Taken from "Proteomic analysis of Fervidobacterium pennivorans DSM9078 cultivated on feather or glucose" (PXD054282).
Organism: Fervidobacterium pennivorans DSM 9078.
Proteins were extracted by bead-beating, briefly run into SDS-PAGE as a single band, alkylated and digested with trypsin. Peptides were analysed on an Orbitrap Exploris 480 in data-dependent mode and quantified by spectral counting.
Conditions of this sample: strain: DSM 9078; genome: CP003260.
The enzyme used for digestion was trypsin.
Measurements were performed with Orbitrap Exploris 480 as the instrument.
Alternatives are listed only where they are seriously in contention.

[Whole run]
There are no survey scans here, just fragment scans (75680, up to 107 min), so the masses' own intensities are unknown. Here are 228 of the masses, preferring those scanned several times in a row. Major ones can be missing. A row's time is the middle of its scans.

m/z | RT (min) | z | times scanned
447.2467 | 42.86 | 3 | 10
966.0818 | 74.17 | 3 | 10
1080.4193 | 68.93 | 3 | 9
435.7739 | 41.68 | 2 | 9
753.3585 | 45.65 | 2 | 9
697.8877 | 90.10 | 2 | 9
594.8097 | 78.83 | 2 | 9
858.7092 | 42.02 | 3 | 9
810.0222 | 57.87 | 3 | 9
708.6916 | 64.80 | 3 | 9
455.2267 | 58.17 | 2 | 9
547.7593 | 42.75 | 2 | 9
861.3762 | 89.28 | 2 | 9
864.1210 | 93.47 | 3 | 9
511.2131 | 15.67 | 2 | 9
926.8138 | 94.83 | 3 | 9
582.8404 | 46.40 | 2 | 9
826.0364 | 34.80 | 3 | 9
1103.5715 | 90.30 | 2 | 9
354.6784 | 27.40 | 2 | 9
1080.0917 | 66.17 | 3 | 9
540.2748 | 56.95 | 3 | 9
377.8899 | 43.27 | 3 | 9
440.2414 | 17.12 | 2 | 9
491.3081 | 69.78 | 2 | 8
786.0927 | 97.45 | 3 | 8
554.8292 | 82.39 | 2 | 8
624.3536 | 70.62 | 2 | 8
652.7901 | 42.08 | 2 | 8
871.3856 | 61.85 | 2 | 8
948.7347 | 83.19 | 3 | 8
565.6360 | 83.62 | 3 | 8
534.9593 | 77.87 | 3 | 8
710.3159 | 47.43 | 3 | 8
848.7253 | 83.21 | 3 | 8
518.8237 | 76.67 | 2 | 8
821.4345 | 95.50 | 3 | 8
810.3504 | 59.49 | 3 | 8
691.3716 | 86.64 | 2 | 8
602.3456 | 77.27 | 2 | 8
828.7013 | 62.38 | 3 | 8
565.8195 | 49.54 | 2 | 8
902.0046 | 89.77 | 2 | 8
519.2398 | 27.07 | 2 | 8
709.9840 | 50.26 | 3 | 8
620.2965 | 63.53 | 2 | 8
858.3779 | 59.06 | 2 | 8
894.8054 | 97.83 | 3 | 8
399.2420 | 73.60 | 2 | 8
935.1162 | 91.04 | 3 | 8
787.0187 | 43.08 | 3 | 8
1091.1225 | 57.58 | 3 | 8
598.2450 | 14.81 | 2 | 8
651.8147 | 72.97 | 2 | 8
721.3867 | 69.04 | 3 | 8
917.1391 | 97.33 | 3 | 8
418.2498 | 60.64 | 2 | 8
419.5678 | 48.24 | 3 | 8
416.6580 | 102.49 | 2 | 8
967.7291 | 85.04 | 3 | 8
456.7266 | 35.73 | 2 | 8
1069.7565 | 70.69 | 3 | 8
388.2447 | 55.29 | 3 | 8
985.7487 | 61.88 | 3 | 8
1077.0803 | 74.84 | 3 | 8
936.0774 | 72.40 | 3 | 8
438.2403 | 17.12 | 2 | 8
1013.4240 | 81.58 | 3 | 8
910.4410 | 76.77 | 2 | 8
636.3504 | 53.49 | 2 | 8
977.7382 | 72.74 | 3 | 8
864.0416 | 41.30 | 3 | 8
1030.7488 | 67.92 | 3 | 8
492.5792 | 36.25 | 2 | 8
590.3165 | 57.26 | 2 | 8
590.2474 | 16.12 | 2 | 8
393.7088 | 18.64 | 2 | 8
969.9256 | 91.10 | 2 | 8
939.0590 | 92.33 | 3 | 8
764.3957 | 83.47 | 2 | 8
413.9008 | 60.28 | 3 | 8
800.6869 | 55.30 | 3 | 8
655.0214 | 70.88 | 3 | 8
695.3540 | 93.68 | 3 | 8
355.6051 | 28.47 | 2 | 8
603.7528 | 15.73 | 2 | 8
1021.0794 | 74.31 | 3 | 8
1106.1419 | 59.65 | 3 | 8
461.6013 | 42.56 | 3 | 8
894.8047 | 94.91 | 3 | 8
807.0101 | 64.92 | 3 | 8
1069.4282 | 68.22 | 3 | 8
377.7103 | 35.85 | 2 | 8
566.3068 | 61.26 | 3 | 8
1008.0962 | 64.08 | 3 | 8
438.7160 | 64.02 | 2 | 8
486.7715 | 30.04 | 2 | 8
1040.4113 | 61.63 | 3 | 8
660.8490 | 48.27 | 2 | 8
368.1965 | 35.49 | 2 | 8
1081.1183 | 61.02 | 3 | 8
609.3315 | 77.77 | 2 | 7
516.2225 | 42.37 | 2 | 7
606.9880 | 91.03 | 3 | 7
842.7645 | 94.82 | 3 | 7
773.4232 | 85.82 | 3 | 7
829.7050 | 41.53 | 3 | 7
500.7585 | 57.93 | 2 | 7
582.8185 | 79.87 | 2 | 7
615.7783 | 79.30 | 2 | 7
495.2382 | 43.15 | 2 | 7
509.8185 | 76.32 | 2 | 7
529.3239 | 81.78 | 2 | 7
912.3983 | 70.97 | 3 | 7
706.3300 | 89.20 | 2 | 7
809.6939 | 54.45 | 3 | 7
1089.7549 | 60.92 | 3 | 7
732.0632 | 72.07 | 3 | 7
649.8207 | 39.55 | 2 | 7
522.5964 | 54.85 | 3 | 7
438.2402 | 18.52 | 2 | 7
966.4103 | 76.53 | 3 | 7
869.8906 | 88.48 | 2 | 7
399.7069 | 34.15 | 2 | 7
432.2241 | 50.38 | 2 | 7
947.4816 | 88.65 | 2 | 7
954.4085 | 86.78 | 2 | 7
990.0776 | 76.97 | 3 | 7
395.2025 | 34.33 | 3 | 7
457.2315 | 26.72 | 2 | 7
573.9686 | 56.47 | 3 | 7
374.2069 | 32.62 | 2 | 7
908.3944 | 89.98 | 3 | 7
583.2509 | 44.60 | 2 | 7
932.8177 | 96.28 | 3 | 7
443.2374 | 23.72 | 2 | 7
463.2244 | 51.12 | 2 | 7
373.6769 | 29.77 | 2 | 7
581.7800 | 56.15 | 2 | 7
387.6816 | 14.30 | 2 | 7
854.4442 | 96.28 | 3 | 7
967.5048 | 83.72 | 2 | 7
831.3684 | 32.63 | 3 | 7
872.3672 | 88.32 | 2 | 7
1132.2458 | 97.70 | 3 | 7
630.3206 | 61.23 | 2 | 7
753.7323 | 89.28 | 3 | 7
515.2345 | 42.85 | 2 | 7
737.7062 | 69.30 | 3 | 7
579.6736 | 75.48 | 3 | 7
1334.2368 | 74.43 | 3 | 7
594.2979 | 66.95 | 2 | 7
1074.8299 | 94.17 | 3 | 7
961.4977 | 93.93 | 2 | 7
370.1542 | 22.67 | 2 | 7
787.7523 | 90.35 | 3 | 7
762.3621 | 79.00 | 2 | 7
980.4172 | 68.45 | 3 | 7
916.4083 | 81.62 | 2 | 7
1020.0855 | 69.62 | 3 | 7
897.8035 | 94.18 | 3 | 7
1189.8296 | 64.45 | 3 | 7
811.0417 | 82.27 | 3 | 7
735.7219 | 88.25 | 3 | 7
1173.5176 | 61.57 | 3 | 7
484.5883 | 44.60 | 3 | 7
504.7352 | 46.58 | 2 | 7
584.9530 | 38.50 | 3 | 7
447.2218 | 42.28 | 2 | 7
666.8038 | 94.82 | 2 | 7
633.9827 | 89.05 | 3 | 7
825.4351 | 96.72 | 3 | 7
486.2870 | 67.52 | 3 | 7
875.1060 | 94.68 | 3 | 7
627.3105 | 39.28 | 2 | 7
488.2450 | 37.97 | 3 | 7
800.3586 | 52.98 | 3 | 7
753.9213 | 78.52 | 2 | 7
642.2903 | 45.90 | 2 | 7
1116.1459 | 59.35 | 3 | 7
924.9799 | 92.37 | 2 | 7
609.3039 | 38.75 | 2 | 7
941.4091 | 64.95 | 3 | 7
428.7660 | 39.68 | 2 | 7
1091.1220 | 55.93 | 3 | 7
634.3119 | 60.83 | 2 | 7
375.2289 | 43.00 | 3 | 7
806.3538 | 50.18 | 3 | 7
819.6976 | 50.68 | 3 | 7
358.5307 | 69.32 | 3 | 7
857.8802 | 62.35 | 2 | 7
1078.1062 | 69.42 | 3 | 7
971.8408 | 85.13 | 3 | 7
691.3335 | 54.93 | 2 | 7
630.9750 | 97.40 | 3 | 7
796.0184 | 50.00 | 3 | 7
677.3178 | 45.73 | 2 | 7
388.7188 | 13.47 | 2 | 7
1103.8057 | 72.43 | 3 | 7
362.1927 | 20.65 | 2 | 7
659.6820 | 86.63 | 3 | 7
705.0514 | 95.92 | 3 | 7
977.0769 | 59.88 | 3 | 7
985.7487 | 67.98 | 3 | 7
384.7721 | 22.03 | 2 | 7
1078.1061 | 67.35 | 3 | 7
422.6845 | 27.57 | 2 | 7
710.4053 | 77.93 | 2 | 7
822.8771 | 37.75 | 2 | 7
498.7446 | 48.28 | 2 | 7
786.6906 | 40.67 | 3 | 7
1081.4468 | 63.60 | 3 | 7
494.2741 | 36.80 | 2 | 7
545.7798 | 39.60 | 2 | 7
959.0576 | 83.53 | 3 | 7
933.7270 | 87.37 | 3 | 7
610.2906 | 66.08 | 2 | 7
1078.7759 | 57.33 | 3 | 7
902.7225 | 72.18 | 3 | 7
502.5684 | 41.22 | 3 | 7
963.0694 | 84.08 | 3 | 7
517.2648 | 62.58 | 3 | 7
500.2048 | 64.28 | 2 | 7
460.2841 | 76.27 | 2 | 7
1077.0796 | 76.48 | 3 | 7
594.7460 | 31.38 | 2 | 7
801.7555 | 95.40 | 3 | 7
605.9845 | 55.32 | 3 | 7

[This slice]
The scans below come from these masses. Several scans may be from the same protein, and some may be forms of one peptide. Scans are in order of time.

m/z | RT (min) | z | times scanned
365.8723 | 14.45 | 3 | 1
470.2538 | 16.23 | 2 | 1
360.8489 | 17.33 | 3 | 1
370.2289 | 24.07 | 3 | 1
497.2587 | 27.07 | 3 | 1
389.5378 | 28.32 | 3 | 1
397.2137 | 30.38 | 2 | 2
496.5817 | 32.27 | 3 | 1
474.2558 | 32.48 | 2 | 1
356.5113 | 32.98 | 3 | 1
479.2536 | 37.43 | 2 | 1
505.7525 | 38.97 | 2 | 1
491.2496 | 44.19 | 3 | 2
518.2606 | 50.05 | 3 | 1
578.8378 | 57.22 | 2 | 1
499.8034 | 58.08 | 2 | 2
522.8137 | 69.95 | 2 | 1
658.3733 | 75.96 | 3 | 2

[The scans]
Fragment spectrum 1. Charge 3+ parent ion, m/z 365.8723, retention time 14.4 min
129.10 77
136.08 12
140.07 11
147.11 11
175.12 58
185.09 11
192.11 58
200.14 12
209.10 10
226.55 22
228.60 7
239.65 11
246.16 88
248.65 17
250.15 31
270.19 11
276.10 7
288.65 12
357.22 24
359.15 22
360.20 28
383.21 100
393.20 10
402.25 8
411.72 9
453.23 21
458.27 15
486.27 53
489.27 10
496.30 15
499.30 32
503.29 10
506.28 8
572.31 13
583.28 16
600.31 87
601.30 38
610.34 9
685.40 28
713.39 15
Interpreted peaks: 175.12 (y(1)+ +R), 246.16 (y(2)+ +A), 383.21 (y(3)+ +H), 192.11 (y(3)++), 496.30 (y(4)+ +L), 248.65 (y(4)++), 610.34 (y(5)+ +N), 270.19 (b(2)+ +RL), 357.22 (b(3)+ +S), 486.27 (b(4)+ +E), 600.31 (b(5)+ +N), 713.39 (b(6)+ +L), 583.28 (b(5)-NH3+), 458.27 (a(4)+), 572.31 (a(5)+), 685.40 (a(6)+), 360.20 (precursor-NH3+++), 209.10 (internal-HA)
Assignment: RLSENLHAR
Certainty: very high, 99%
Runners-up: none close
Protein: Dinitrogenase iron-molybdenum cofactor biosynthesis domain-containing protein (Ferpe_1872, H9UEH8)

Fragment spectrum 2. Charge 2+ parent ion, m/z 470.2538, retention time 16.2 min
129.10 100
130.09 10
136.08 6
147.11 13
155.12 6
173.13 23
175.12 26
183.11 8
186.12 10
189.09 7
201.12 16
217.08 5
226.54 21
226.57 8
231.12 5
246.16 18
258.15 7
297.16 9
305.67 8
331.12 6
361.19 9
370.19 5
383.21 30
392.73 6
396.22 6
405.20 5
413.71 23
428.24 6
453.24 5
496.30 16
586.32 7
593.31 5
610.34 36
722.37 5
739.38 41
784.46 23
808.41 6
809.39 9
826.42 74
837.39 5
Compared with scan 1, this peptide measures about 156.10 Da lighter. Shared peaks include scan 1's y(1)+, y(2)+, y(3)+, y(4)+ and y(5)+. Shifted by that mass: scan 1's b(3)+ to 201.12 (b(2)+ here).
Interpreted peaks: 175.12 (y(1)+ +R), 246.16 (y(2)+ +A), 383.21 (y(3)+ +H), 496.30 (y(4)+ +L), 610.34 (y(5)+ +N), 305.67 (y(5)++), 739.38 (y(6)+ +E), 370.19 (y(6)++), 826.42 (y(7)+ +S), 413.71 (y(7)++), 201.12 (b(2)+ +LS), 593.31 (y(5)-NH3+), 361.19 (y(6)-H2O++), 808.41 (y(7)-H2O+), 809.39 (y(7)-NH3+), 405.20 (y(7)-NH3++), 183.11 (b(2)-H2O+), 173.13 (a(2)+), 189.09 (internal-SE-CO), 217.08 (internal-SE), 331.12 (internal-SEN)
Assignment: LSENLHAR
Certainty: very high, 99%
Runners-up: none close
Protein: Dinitrogenase iron-molybdenum cofactor biosynthesis domain-containing protein (Ferpe_1872, H9UEH8)

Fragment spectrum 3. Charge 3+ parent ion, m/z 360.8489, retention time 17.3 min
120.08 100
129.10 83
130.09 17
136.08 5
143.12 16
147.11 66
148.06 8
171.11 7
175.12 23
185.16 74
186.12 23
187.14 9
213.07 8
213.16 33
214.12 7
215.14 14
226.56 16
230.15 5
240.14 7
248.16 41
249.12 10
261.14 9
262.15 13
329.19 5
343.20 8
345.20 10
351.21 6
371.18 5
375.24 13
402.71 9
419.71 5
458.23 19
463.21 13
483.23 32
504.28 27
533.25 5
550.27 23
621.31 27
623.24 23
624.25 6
Interpreted peaks: 175.12 (y(1)+ +R), 262.15 (y(2)+ +S), 375.24 (y(3)+ +I), 504.28 (y(4)+ +E), 345.20 (y(6)++ +GK), 402.71 (y(7)++ +D), 458.23 (y(8)-H2O++), 249.12 (a(2)+), 120.08 (Imm-F)
Assignment: FEDGKEISR
Certainty: very high, 99%
Runners-up: none close
Protein: Dinitrogenase iron-molybdenum cofactor biosynthesis domain-containing protein (Ferpe_1872, H9UEH8)

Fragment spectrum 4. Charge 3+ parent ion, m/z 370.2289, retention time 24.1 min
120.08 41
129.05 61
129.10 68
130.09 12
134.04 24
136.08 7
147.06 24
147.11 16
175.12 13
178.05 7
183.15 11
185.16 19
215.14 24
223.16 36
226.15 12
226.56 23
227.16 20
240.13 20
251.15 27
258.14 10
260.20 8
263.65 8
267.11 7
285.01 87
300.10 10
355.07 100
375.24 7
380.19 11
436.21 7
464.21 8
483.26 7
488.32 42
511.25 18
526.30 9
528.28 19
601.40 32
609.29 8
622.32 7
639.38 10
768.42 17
Interpreted peaks: 147.11 (y(1)+ +K), 260.20 (y(2)+ +L), 526.30 (y(4)+ +HE), 263.65 (y(4)++), 639.38 (y(5)+ +I), 768.42 (y(6)+ +E), 129.10 (y(1)-H2O+), 130.09 (y(1)-NH3+)
Assignment: KVIEIHELK
Certainty: high, 90%
Runners-up: none close
Protein: 1-phosphofructokinase (Ferpe_1774, H9UE84)

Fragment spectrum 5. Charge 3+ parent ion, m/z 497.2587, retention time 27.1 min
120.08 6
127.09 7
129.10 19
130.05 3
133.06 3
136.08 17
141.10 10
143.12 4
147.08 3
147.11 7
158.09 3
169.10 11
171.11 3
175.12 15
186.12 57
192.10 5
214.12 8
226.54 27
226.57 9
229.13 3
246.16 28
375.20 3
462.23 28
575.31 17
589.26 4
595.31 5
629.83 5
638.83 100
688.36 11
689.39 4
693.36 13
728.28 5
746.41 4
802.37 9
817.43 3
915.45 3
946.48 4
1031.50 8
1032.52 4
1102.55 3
Interpreted peaks: 175.12 (y(1)+ +R), 246.16 (y(2)+ +A), 375.20 (y(3)+ +E), 462.23 (y(4)+ +S), 575.31 (y(5)+ +I), 817.43 (y(7)+ +EI), 946.48 (y(8)+ +E), 595.31 (y(10)++ +SR), 638.83 (y(11)++ +S), 688.36 (y(12)++ +V), 214.12 (b(2)+ +NV), 802.37 (b(7)+), 915.45 (b(8)+ +I), 158.09 (y(1)-NH3+), 229.13 (y(2)-NH3+), 629.83 (y(11)-H2O++), 186.12 (a(2)+)
Assignment: NVSSREEIISEAR
Certainty: very high, 99%
Runners-up: none close
Protein: 1-phosphofructokinase (Ferpe_1774, H9UE84)

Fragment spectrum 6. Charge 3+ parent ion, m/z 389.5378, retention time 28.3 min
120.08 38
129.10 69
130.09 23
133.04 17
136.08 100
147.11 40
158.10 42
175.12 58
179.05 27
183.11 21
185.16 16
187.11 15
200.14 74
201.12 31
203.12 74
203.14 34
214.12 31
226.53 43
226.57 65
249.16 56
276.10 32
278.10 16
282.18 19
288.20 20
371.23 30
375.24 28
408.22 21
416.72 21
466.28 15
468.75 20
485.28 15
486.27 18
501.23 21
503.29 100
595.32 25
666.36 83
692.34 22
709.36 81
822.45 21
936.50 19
Interpreted peaks: 175.12 (y(1)+ +R), 466.28 (y(3)+ +YK), 595.32 (y(4)+ +E), 709.36 (y(5)+ +N), 822.45 (y(6)+ +I), 468.75 (y(7)++ +N), 692.34 (y(5)-NH3+), 203.12 (a(2)+), 136.08 (Imm-Y)
Assignment: MVNINEYKR
Certainty: very high, 99%
Runners-up: none close
Protein: Glutamine-dependent NAD(+) synthetase (nadE, H9UAS8)

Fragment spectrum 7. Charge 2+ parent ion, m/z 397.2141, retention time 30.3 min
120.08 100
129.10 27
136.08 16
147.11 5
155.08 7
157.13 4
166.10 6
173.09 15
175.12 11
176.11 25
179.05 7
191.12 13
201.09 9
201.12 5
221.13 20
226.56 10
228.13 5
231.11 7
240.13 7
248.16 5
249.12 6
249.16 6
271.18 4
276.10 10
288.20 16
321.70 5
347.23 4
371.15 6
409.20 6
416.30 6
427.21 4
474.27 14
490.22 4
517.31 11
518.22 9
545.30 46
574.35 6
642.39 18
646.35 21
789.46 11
Interpreted peaks: 175.12 (y(1)+ +R), 288.20 (y(2)+ +L), 474.27 (y(4)+ +GE), 545.30 (y(5)+ +A), 646.35 (y(6)+ +T), 249.12 (b(2)+ +FT), 271.18 (y(2)-NH3+), 231.11 (b(2)-H2O+), 221.13 (a(2)+), 155.08 (internal-TA-H2O), 173.09 (internal-TA), 120.08 (Imm-F)
Assignment: FTAGELR
Certainty: very high, 99%
Runners-up: none close
Protein: Dinitrogenase iron-molybdenum cofactor biosynthesis domain-containing protein (Ferpe_1872, H9UEH8)

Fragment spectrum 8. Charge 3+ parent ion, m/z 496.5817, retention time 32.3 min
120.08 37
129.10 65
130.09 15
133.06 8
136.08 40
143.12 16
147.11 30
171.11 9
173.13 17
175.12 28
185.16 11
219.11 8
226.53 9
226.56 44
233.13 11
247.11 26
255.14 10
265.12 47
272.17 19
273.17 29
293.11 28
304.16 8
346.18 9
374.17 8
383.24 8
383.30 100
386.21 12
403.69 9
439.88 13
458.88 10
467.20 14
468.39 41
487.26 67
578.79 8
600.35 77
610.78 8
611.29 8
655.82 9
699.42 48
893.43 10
Interpreted peaks: 175.12 (y(1)+ +R), 304.16 (y(2)+ +E), 273.17 (y(4)++ +LK), 610.78 (y(9)++), 439.88 (y(10)+++ +P), 458.88 (y(11)+++ +G), 171.11 (b(2)+ +IG), 578.79 (y(9)-CH4SO++), 143.12 (a(2)+), 120.08 (Imm-F), 611.29 (y(9)++ isotope)
Assignment: IGPHM[Oxidation]FEDLKER
Certainty: high, 90%
Runners-up: none close
Protein: Dinitrogenase iron-molybdenum cofactor biosynthesis domain-containing protein (Ferpe_1872, H9UEH8)

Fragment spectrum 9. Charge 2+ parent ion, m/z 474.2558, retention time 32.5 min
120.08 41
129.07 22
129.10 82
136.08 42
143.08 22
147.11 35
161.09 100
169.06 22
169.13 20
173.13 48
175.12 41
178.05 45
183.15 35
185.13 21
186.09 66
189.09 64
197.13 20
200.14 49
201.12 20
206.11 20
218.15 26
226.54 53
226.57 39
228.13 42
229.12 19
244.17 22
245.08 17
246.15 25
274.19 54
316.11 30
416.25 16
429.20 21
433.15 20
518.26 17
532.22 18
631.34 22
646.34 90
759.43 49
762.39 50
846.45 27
Interpreted peaks: 147.11 (y(1)+ +K), 218.15 (y(2)+ +A), 646.34 (y(6)+), 759.43 (y(7)+ +I), 846.45 (y(8)+ +S), 189.09 (b(2)+ +TS), 129.10 (y(1)-H2O+), 200.14 (y(2)-H2O+), 201.12 (y(2)-NH3+), 161.09 (a(2)+), 316.11 (internal-DEA), 429.20 (internal-IDEA)
Assignment: TSIDEAIAK
Certainty: very high, 99%
Runners-up: none close
Protein: Dinitrogenase iron-molybdenum cofactor biosynthesis domain-containing protein (Ferpe_1872, H9UEH8)

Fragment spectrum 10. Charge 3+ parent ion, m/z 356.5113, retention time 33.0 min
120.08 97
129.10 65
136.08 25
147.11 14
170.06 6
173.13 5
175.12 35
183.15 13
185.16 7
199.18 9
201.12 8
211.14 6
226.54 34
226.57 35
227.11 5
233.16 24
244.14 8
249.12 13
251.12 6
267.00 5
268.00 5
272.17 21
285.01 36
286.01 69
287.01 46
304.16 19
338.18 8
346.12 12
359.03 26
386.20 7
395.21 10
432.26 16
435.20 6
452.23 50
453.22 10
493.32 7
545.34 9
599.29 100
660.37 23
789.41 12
Interpreted peaks: 175.12 (y(1)+ +R), 304.16 (y(2)+ +E), 432.26 (y(3)+ +K), 545.34 (y(4)+ +L), 660.37 (y(5)+ +D), 789.41 (y(6)+ +E), 395.21 (y(6)++), 386.20 (y(6)-H2O++), 251.12 (a(2)+), 120.08 (Imm-F)
Assignment: MFEDLKER
Certainty: very high, 99%
Runners-up: none close
Protein: Dinitrogenase iron-molybdenum cofactor biosynthesis domain-containing protein (Ferpe_1872, H9UEH8)

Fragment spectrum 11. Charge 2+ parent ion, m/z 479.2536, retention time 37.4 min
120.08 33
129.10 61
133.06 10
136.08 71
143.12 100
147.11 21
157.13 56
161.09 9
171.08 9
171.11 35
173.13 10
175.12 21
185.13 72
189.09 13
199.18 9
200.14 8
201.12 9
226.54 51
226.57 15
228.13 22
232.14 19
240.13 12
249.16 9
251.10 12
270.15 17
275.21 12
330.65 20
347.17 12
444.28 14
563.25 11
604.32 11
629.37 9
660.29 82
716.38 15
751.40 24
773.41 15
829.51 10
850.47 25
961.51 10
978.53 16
Interpreted peaks: 175.12 (y(1)+ +R), 232.14 (y(2)+ +G), 347.17 (y(3)+ +D), 563.25 (y(5)+ +TD), 660.29 (y(6)+ +P), 330.65 (y(6)++), 185.13 (b(2)+ +IA), 157.13 (a(2)+)
Assignment: IAIPTDDGR
Certainty: very high, 99%
Runners-up: none close
Protein: Dinitrogenase iron-molybdenum cofactor biosynthesis domain-containing protein (Ferpe_1872, H9UEH8)

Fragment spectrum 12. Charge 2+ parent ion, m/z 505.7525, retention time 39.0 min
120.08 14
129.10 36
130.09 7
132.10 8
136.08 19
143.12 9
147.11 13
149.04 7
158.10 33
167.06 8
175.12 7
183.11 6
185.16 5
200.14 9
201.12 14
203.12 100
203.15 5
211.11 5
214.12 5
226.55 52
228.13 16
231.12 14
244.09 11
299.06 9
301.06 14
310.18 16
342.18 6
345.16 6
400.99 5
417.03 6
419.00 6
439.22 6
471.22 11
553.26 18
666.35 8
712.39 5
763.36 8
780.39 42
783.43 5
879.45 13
Relative to scan 6, this peptide measures about 156.10 Da lighter. Shifted by that mass: that scan's y(3)+ to 310.18 (y(2)+ here), y(4)+ to 439.22 (y(3)+ here), y(5)+ to 553.26 (y(4)+ here), y(6)+ to 666.35 (y(5)+ here).
Interpreted peaks: 147.11 (y(1)+ +K), 310.18 (y(2)+ +Y), 439.22 (y(3)+ +E), 553.26 (y(4)+ +N), 666.35 (y(5)+ +I), 780.39 (y(6)+ +N), 879.45 (y(7)+ +V), 231.12 (b(2)+ +MV), 345.16 (b(3)+ +N), 129.10 (y(1)-H2O+), 130.09 (y(1)-NH3+), 763.36 (y(6)-NH3+), 203.12 (a(2)+), 200.14 (internal-NI-CO), 214.12 (internal-VN), 228.13 (internal-NI), 244.09 (internal-NE), 342.18 (internal-NIN), 471.22 (internal-NINE), 136.08 (Imm-Y)
Assignment: MVNINEYK
Certainty: very high, 99%
Runners-up: none close
Protein: Glutamine-dependent NAD(+) synthetase (nadE, H9UAS8)

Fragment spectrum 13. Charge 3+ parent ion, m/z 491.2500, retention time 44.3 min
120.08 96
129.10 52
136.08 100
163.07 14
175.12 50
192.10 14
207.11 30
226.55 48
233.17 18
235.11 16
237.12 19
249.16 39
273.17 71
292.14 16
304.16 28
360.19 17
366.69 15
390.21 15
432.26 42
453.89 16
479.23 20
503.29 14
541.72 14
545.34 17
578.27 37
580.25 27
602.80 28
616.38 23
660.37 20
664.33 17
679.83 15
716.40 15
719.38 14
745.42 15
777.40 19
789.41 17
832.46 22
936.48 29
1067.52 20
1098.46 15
Relative to scan 8, this peptide measures about 16.00 Da lighter. The peaks in common include scan 8's y(1)+, y(2)+ and y(4)++. Moved by the same mass, divided by the ion's charge: scan 8's y(9)++ to 602.80.
Interpreted peaks: 175.12 (y(1)+ +R), 304.16 (y(2)+ +E), 432.26 (y(3)+ +K), 545.34 (y(4)+ +L), 273.17 (y(4)++), 660.37 (y(5)+ +D), 789.41 (y(6)+ +E), 936.48 (y(7)+ +F), 1067.52 (y(8)+ +M), 602.80 (y(9)++ +H), 679.83 (y(11)++ +GP), 292.14 (internal-GPH), 120.08 (Imm-F)
Assignment: IGPHMFEDLKER
Certainty: very high, 99%
Runners-up: none close
Protein: Dinitrogenase iron-molybdenum cofactor biosynthesis domain-containing protein (Ferpe_1872, H9UEH8)

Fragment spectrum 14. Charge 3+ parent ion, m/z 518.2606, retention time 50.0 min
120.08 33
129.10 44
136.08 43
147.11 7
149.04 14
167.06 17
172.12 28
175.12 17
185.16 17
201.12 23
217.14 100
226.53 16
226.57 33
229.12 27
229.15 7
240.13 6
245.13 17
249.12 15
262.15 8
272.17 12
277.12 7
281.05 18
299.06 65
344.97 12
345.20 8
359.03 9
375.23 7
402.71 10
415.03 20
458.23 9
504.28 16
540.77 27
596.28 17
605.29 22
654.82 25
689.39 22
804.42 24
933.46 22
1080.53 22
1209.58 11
Against scan 3, the neutral mass is about 472.24 Da heavier. Shared peaks include scan 3's y(1)+, y(2)+, y(3)+, y(4)+, y(6)++ and y(7)++.
Interpreted peaks: 175.12 (y(1)+ +R), 262.15 (y(2)+ +S), 375.23 (y(3)+ +I), 504.28 (y(4)+ +E), 689.39 (y(6)+ +GK), 345.20 (y(6)++), 804.42 (y(7)+ +D), 402.71 (y(7)++), 933.46 (y(8)+ +E), 1080.53 (y(9)+ +F), 540.77 (y(9)++), 1209.58 (y(10)+ +E), 605.29 (y(10)++), 654.82 (y(11)++ +V), 245.13 (b(2)+ +MI), 458.23 (y(8)-H2O++), 596.28 (y(10)-H2O++), 217.14 (a(2)+), 201.12 (internal-IS), 229.12 (internal-VE), 249.12 (internal-EF-CO), 277.12 (internal-EF), 120.08 (Imm-F)
Assignment: MIVEFEDGKEISR
Certainty: very high, 99%
Runners-up: none close
Protein: Dinitrogenase iron-molybdenum cofactor biosynthesis domain-containing protein (Ferpe_1872, H9UEH8)

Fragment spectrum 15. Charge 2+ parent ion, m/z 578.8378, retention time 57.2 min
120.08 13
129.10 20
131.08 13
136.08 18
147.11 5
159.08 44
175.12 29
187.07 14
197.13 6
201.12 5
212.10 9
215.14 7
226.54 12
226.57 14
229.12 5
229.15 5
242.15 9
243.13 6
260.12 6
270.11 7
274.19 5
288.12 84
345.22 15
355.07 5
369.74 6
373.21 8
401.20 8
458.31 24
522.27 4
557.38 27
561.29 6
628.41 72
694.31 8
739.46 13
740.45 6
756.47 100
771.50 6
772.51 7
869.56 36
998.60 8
Interpreted peaks: 175.12 (y(1)+ +R), 274.19 (y(2)+ +V), 345.22 (y(3)+ +A), 458.31 (y(4)+ +I), 557.38 (y(5)+ +V), 628.41 (y(6)+ +A), 756.47 (y(7)+ +Q), 869.56 (y(8)+ +I), 998.60 (y(9)+ +E), 159.08 (b(2)+ +TG), 288.12 (b(3)+ +E), 401.20 (b(4)+ +I), 270.11 (b(3)-H2O+), 131.08 (a(2)+), 260.12 (a(3)+), 373.21 (a(4)+), 187.07 (internal-GE), 215.14 (internal-EI-CO), 242.15 (internal-IQ), 243.13 (internal-EI)
Assignment: TGEIQAVIAVR
Certainty: very high, 99%
Runners-up: none close
Protein: Dinitrogenase iron-molybdenum cofactor biosynthesis domain-containing protein (Ferpe_1872, H9UEH8)

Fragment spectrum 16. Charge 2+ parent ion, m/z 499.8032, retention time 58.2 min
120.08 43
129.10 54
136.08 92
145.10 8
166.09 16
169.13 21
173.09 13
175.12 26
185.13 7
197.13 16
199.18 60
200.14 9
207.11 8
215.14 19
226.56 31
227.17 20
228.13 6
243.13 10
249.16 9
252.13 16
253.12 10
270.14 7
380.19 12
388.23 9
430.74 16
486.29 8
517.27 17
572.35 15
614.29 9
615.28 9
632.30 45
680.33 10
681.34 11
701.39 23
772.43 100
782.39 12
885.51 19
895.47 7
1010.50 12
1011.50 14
Interpreted peaks: 175.12 (y(1)+ +R), 572.35 (y(5)+), 701.39 (y(6)+ +E), 772.43 (y(7)+ +A), 885.51 (y(8)+ +L), 227.17 (b(2)+ +LL), 199.18 (a(2)+)
Assignment: LLAENLGIR
Certainty: very high, 99%
Runners-up: none close
Protein: Glutamine-dependent NAD(+) synthetase (nadE, H9UAS8)

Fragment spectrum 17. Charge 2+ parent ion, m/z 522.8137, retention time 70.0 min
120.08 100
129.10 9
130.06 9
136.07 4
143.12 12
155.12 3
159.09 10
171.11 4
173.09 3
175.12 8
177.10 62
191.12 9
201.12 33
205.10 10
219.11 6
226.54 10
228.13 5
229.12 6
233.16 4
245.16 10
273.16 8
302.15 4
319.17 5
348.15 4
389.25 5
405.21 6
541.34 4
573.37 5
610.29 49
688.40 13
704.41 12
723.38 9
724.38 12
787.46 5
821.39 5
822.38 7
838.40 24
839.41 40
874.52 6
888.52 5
Interpreted peaks: 173.09 (y(2)+ +PG), 541.34 (y(5)+ +LVR), 704.41 (y(6)+ +Y), 874.52 (y(8)+ +GI), 171.11 (b(2)+ +GI), 228.13 (b(3)+ +G), 143.12 (a(2)+), 136.07 (Imm-Y)
Assignment: GIGIYLVRPG
Certainty: moderate, 75%
Runners-up: something unlisted [very low, 25%]
Protein: Dinitrogenase iron-molybdenum cofactor biosynthesis domain-containing protein (Ferpe_1872, H9UEH8), if the peptide is right

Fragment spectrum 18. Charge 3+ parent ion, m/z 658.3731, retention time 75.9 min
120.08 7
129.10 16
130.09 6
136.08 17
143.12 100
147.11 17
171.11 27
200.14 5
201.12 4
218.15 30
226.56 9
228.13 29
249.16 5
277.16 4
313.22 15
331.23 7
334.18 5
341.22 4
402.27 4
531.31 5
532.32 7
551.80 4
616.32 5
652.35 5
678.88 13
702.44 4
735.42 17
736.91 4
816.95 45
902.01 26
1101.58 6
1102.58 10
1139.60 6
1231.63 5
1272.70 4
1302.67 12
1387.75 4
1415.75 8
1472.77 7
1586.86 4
Interpreted peaks: 147.11 (y(1)+ +K), 218.15 (y(2)+ +A), 331.23 (y(3)+ +I), 402.27 (y(4)+ +A), 531.31 (y(5)+ +E), 1101.58 (y(11)+), 678.88 (y(13)++ +VR), 735.42 (y(14)++ +L), 816.95 (y(15)++ +Y), 902.01 (y(17)++ +GI), 171.11 (b(2)+ +GI), 228.13 (b(3)+ +G), 341.22 (b(4)+ +I), 129.10 (y(1)-H2O+), 130.09 (y(1)-NH3+), 201.12 (y(2)-NH3+), 313.22 (y(3)-H2O+), 143.12 (a(2)+), 200.14 (a(3)+), 249.16 (internal-IY-CO), 277.16 (internal-IY), 334.18 (internal-GIY), 532.32 (internal-YLVR), 136.08 (Imm-Y)
Assignment: GIGIYLVRPGTSIDEAIAK
Certainty: very high, 99%
Runners-up: none close
Protein: Dinitrogenase iron-molybdenum cofactor biosynthesis domain-containing protein (Ferpe_1872, H9UEH8)

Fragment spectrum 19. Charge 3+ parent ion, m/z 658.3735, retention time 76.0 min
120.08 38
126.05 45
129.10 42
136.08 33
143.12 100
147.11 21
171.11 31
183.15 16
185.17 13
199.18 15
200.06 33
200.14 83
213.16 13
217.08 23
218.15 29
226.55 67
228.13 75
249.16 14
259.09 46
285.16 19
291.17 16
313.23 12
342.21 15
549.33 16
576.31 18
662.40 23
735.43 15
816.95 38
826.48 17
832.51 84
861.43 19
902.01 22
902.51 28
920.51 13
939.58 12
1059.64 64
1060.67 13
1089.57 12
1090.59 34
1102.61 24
Same precursor as scan 18 and at about the same time. Shared peaks include that scan's b(2)+, b(3)+, y(1)+, y(2)+, y(14)++, y(15)++ and y(17)++.
Interpreted peaks: 147.11 (y(1)+ +K), 218.15 (y(2)+ +A), 735.43 (y(14)++), 816.95 (y(15)++ +Y), 902.01 (y(17)++ +GI), 171.11 (b(2)+ +GI), 228.13 (b(3)+ +G), 129.10 (y(1)-H2O+), 143.12 (a(2)+), 200.14 (a(3)+), 136.08 (Imm-Y), 902.51 (y(17)++ isotope)
Assignment: GIGIYLVRPGTSIDEAIAK
Certainty: high, 90%
Runners-up: none close
Protein: Dinitrogenase iron-molybdenum cofactor biosynthesis domain-containing protein (Ferpe_1872, H9UEH8)

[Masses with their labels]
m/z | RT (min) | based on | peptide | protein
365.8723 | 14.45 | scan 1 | RLSENLHAR | Dinitrogenase iron-molybdenum cofactor biosynthesis domain-containing protein (H9UEH8)
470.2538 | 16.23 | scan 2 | LSENLHAR | Dinitrogenase iron-molybdenum cofactor biosynthesis domain-containing protein (H9UEH8)
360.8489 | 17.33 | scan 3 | FEDGKEISR | Dinitrogenase iron-molybdenum cofactor biosynthesis domain-containing protein (H9UEH8)
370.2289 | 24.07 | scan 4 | KVIEIHELK | 1-phosphofructokinase (H9UE84)
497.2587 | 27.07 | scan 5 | NVSSREEIISEAR | 1-phosphofructokinase (H9UE84)
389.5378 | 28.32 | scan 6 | MVNINEYKR | nadE
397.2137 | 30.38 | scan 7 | FTAGELR | Dinitrogenase iron-molybdenum cofactor biosynthesis domain-containing protein (H9UEH8)
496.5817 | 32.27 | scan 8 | IGPHM[Oxidation]FEDLKER | Dinitrogenase iron-molybdenum cofactor biosynthesis domain-containing protein (H9UEH8)
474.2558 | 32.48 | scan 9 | TSIDEAIAK | Dinitrogenase iron-molybdenum cofactor biosynthesis domain-containing protein (H9UEH8)
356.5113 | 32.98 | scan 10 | MFEDLKER | Dinitrogenase iron-molybdenum cofactor biosynthesis domain-containing protein (H9UEH8)
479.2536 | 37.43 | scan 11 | IAIPTDDGR | Dinitrogenase iron-molybdenum cofactor biosynthesis domain-containing protein (H9UEH8)
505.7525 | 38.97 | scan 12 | MVNINEYK | nadE
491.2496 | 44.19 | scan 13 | IGPHMFEDLKER | Dinitrogenase iron-molybdenum cofactor biosynthesis domain-containing protein (H9UEH8)
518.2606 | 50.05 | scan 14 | MIVEFEDGKEISR | Dinitrogenase iron-molybdenum cofactor biosynthesis domain-containing protein (H9UEH8)
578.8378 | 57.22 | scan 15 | TGEIQAVIAVR | Dinitrogenase iron-molybdenum cofactor biosynthesis domain-containing protein (H9UEH8)
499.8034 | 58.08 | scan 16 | LLAENLGIR | nadE
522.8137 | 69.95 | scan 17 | GIGIYLVRPG (uncertain) | Dinitrogenase iron-molybdenum cofactor biosynthesis domain-containing protein (H9UEH8), if the peptide is right
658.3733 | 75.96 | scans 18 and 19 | GIGIYLVRPGTSIDEAIAK | Dinitrogenase iron-molybdenum cofactor biosynthesis domain-containing protein (H9UEH8)

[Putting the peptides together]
- Scans 1, 2, 3, 7, 8, 9, 10, 11, 13, 14, 15, 18 and 19: 11 peptides of Dinitrogenase iron-molybdenum cofactor biosynthesis domain-containing protein (Ferpe_1872, H9UEH8). These scans cover residues 3-11, 24-45 and 95-143 of its 149 residues. Scan 17 may belong here too.
- Scans 4 and 5: 2 peptides of 1-phosphofructokinase (Ferpe_1774, H9UE84). These scans cover residues 194-215 of its 309 residues.
- Scans 6, 12 and 16: 3 peptides of Glutamine-dependent NAD(+) synthetase (nadE, H9UAS8). These scans cover residues 369-377 and 543-551 of its 583 residues.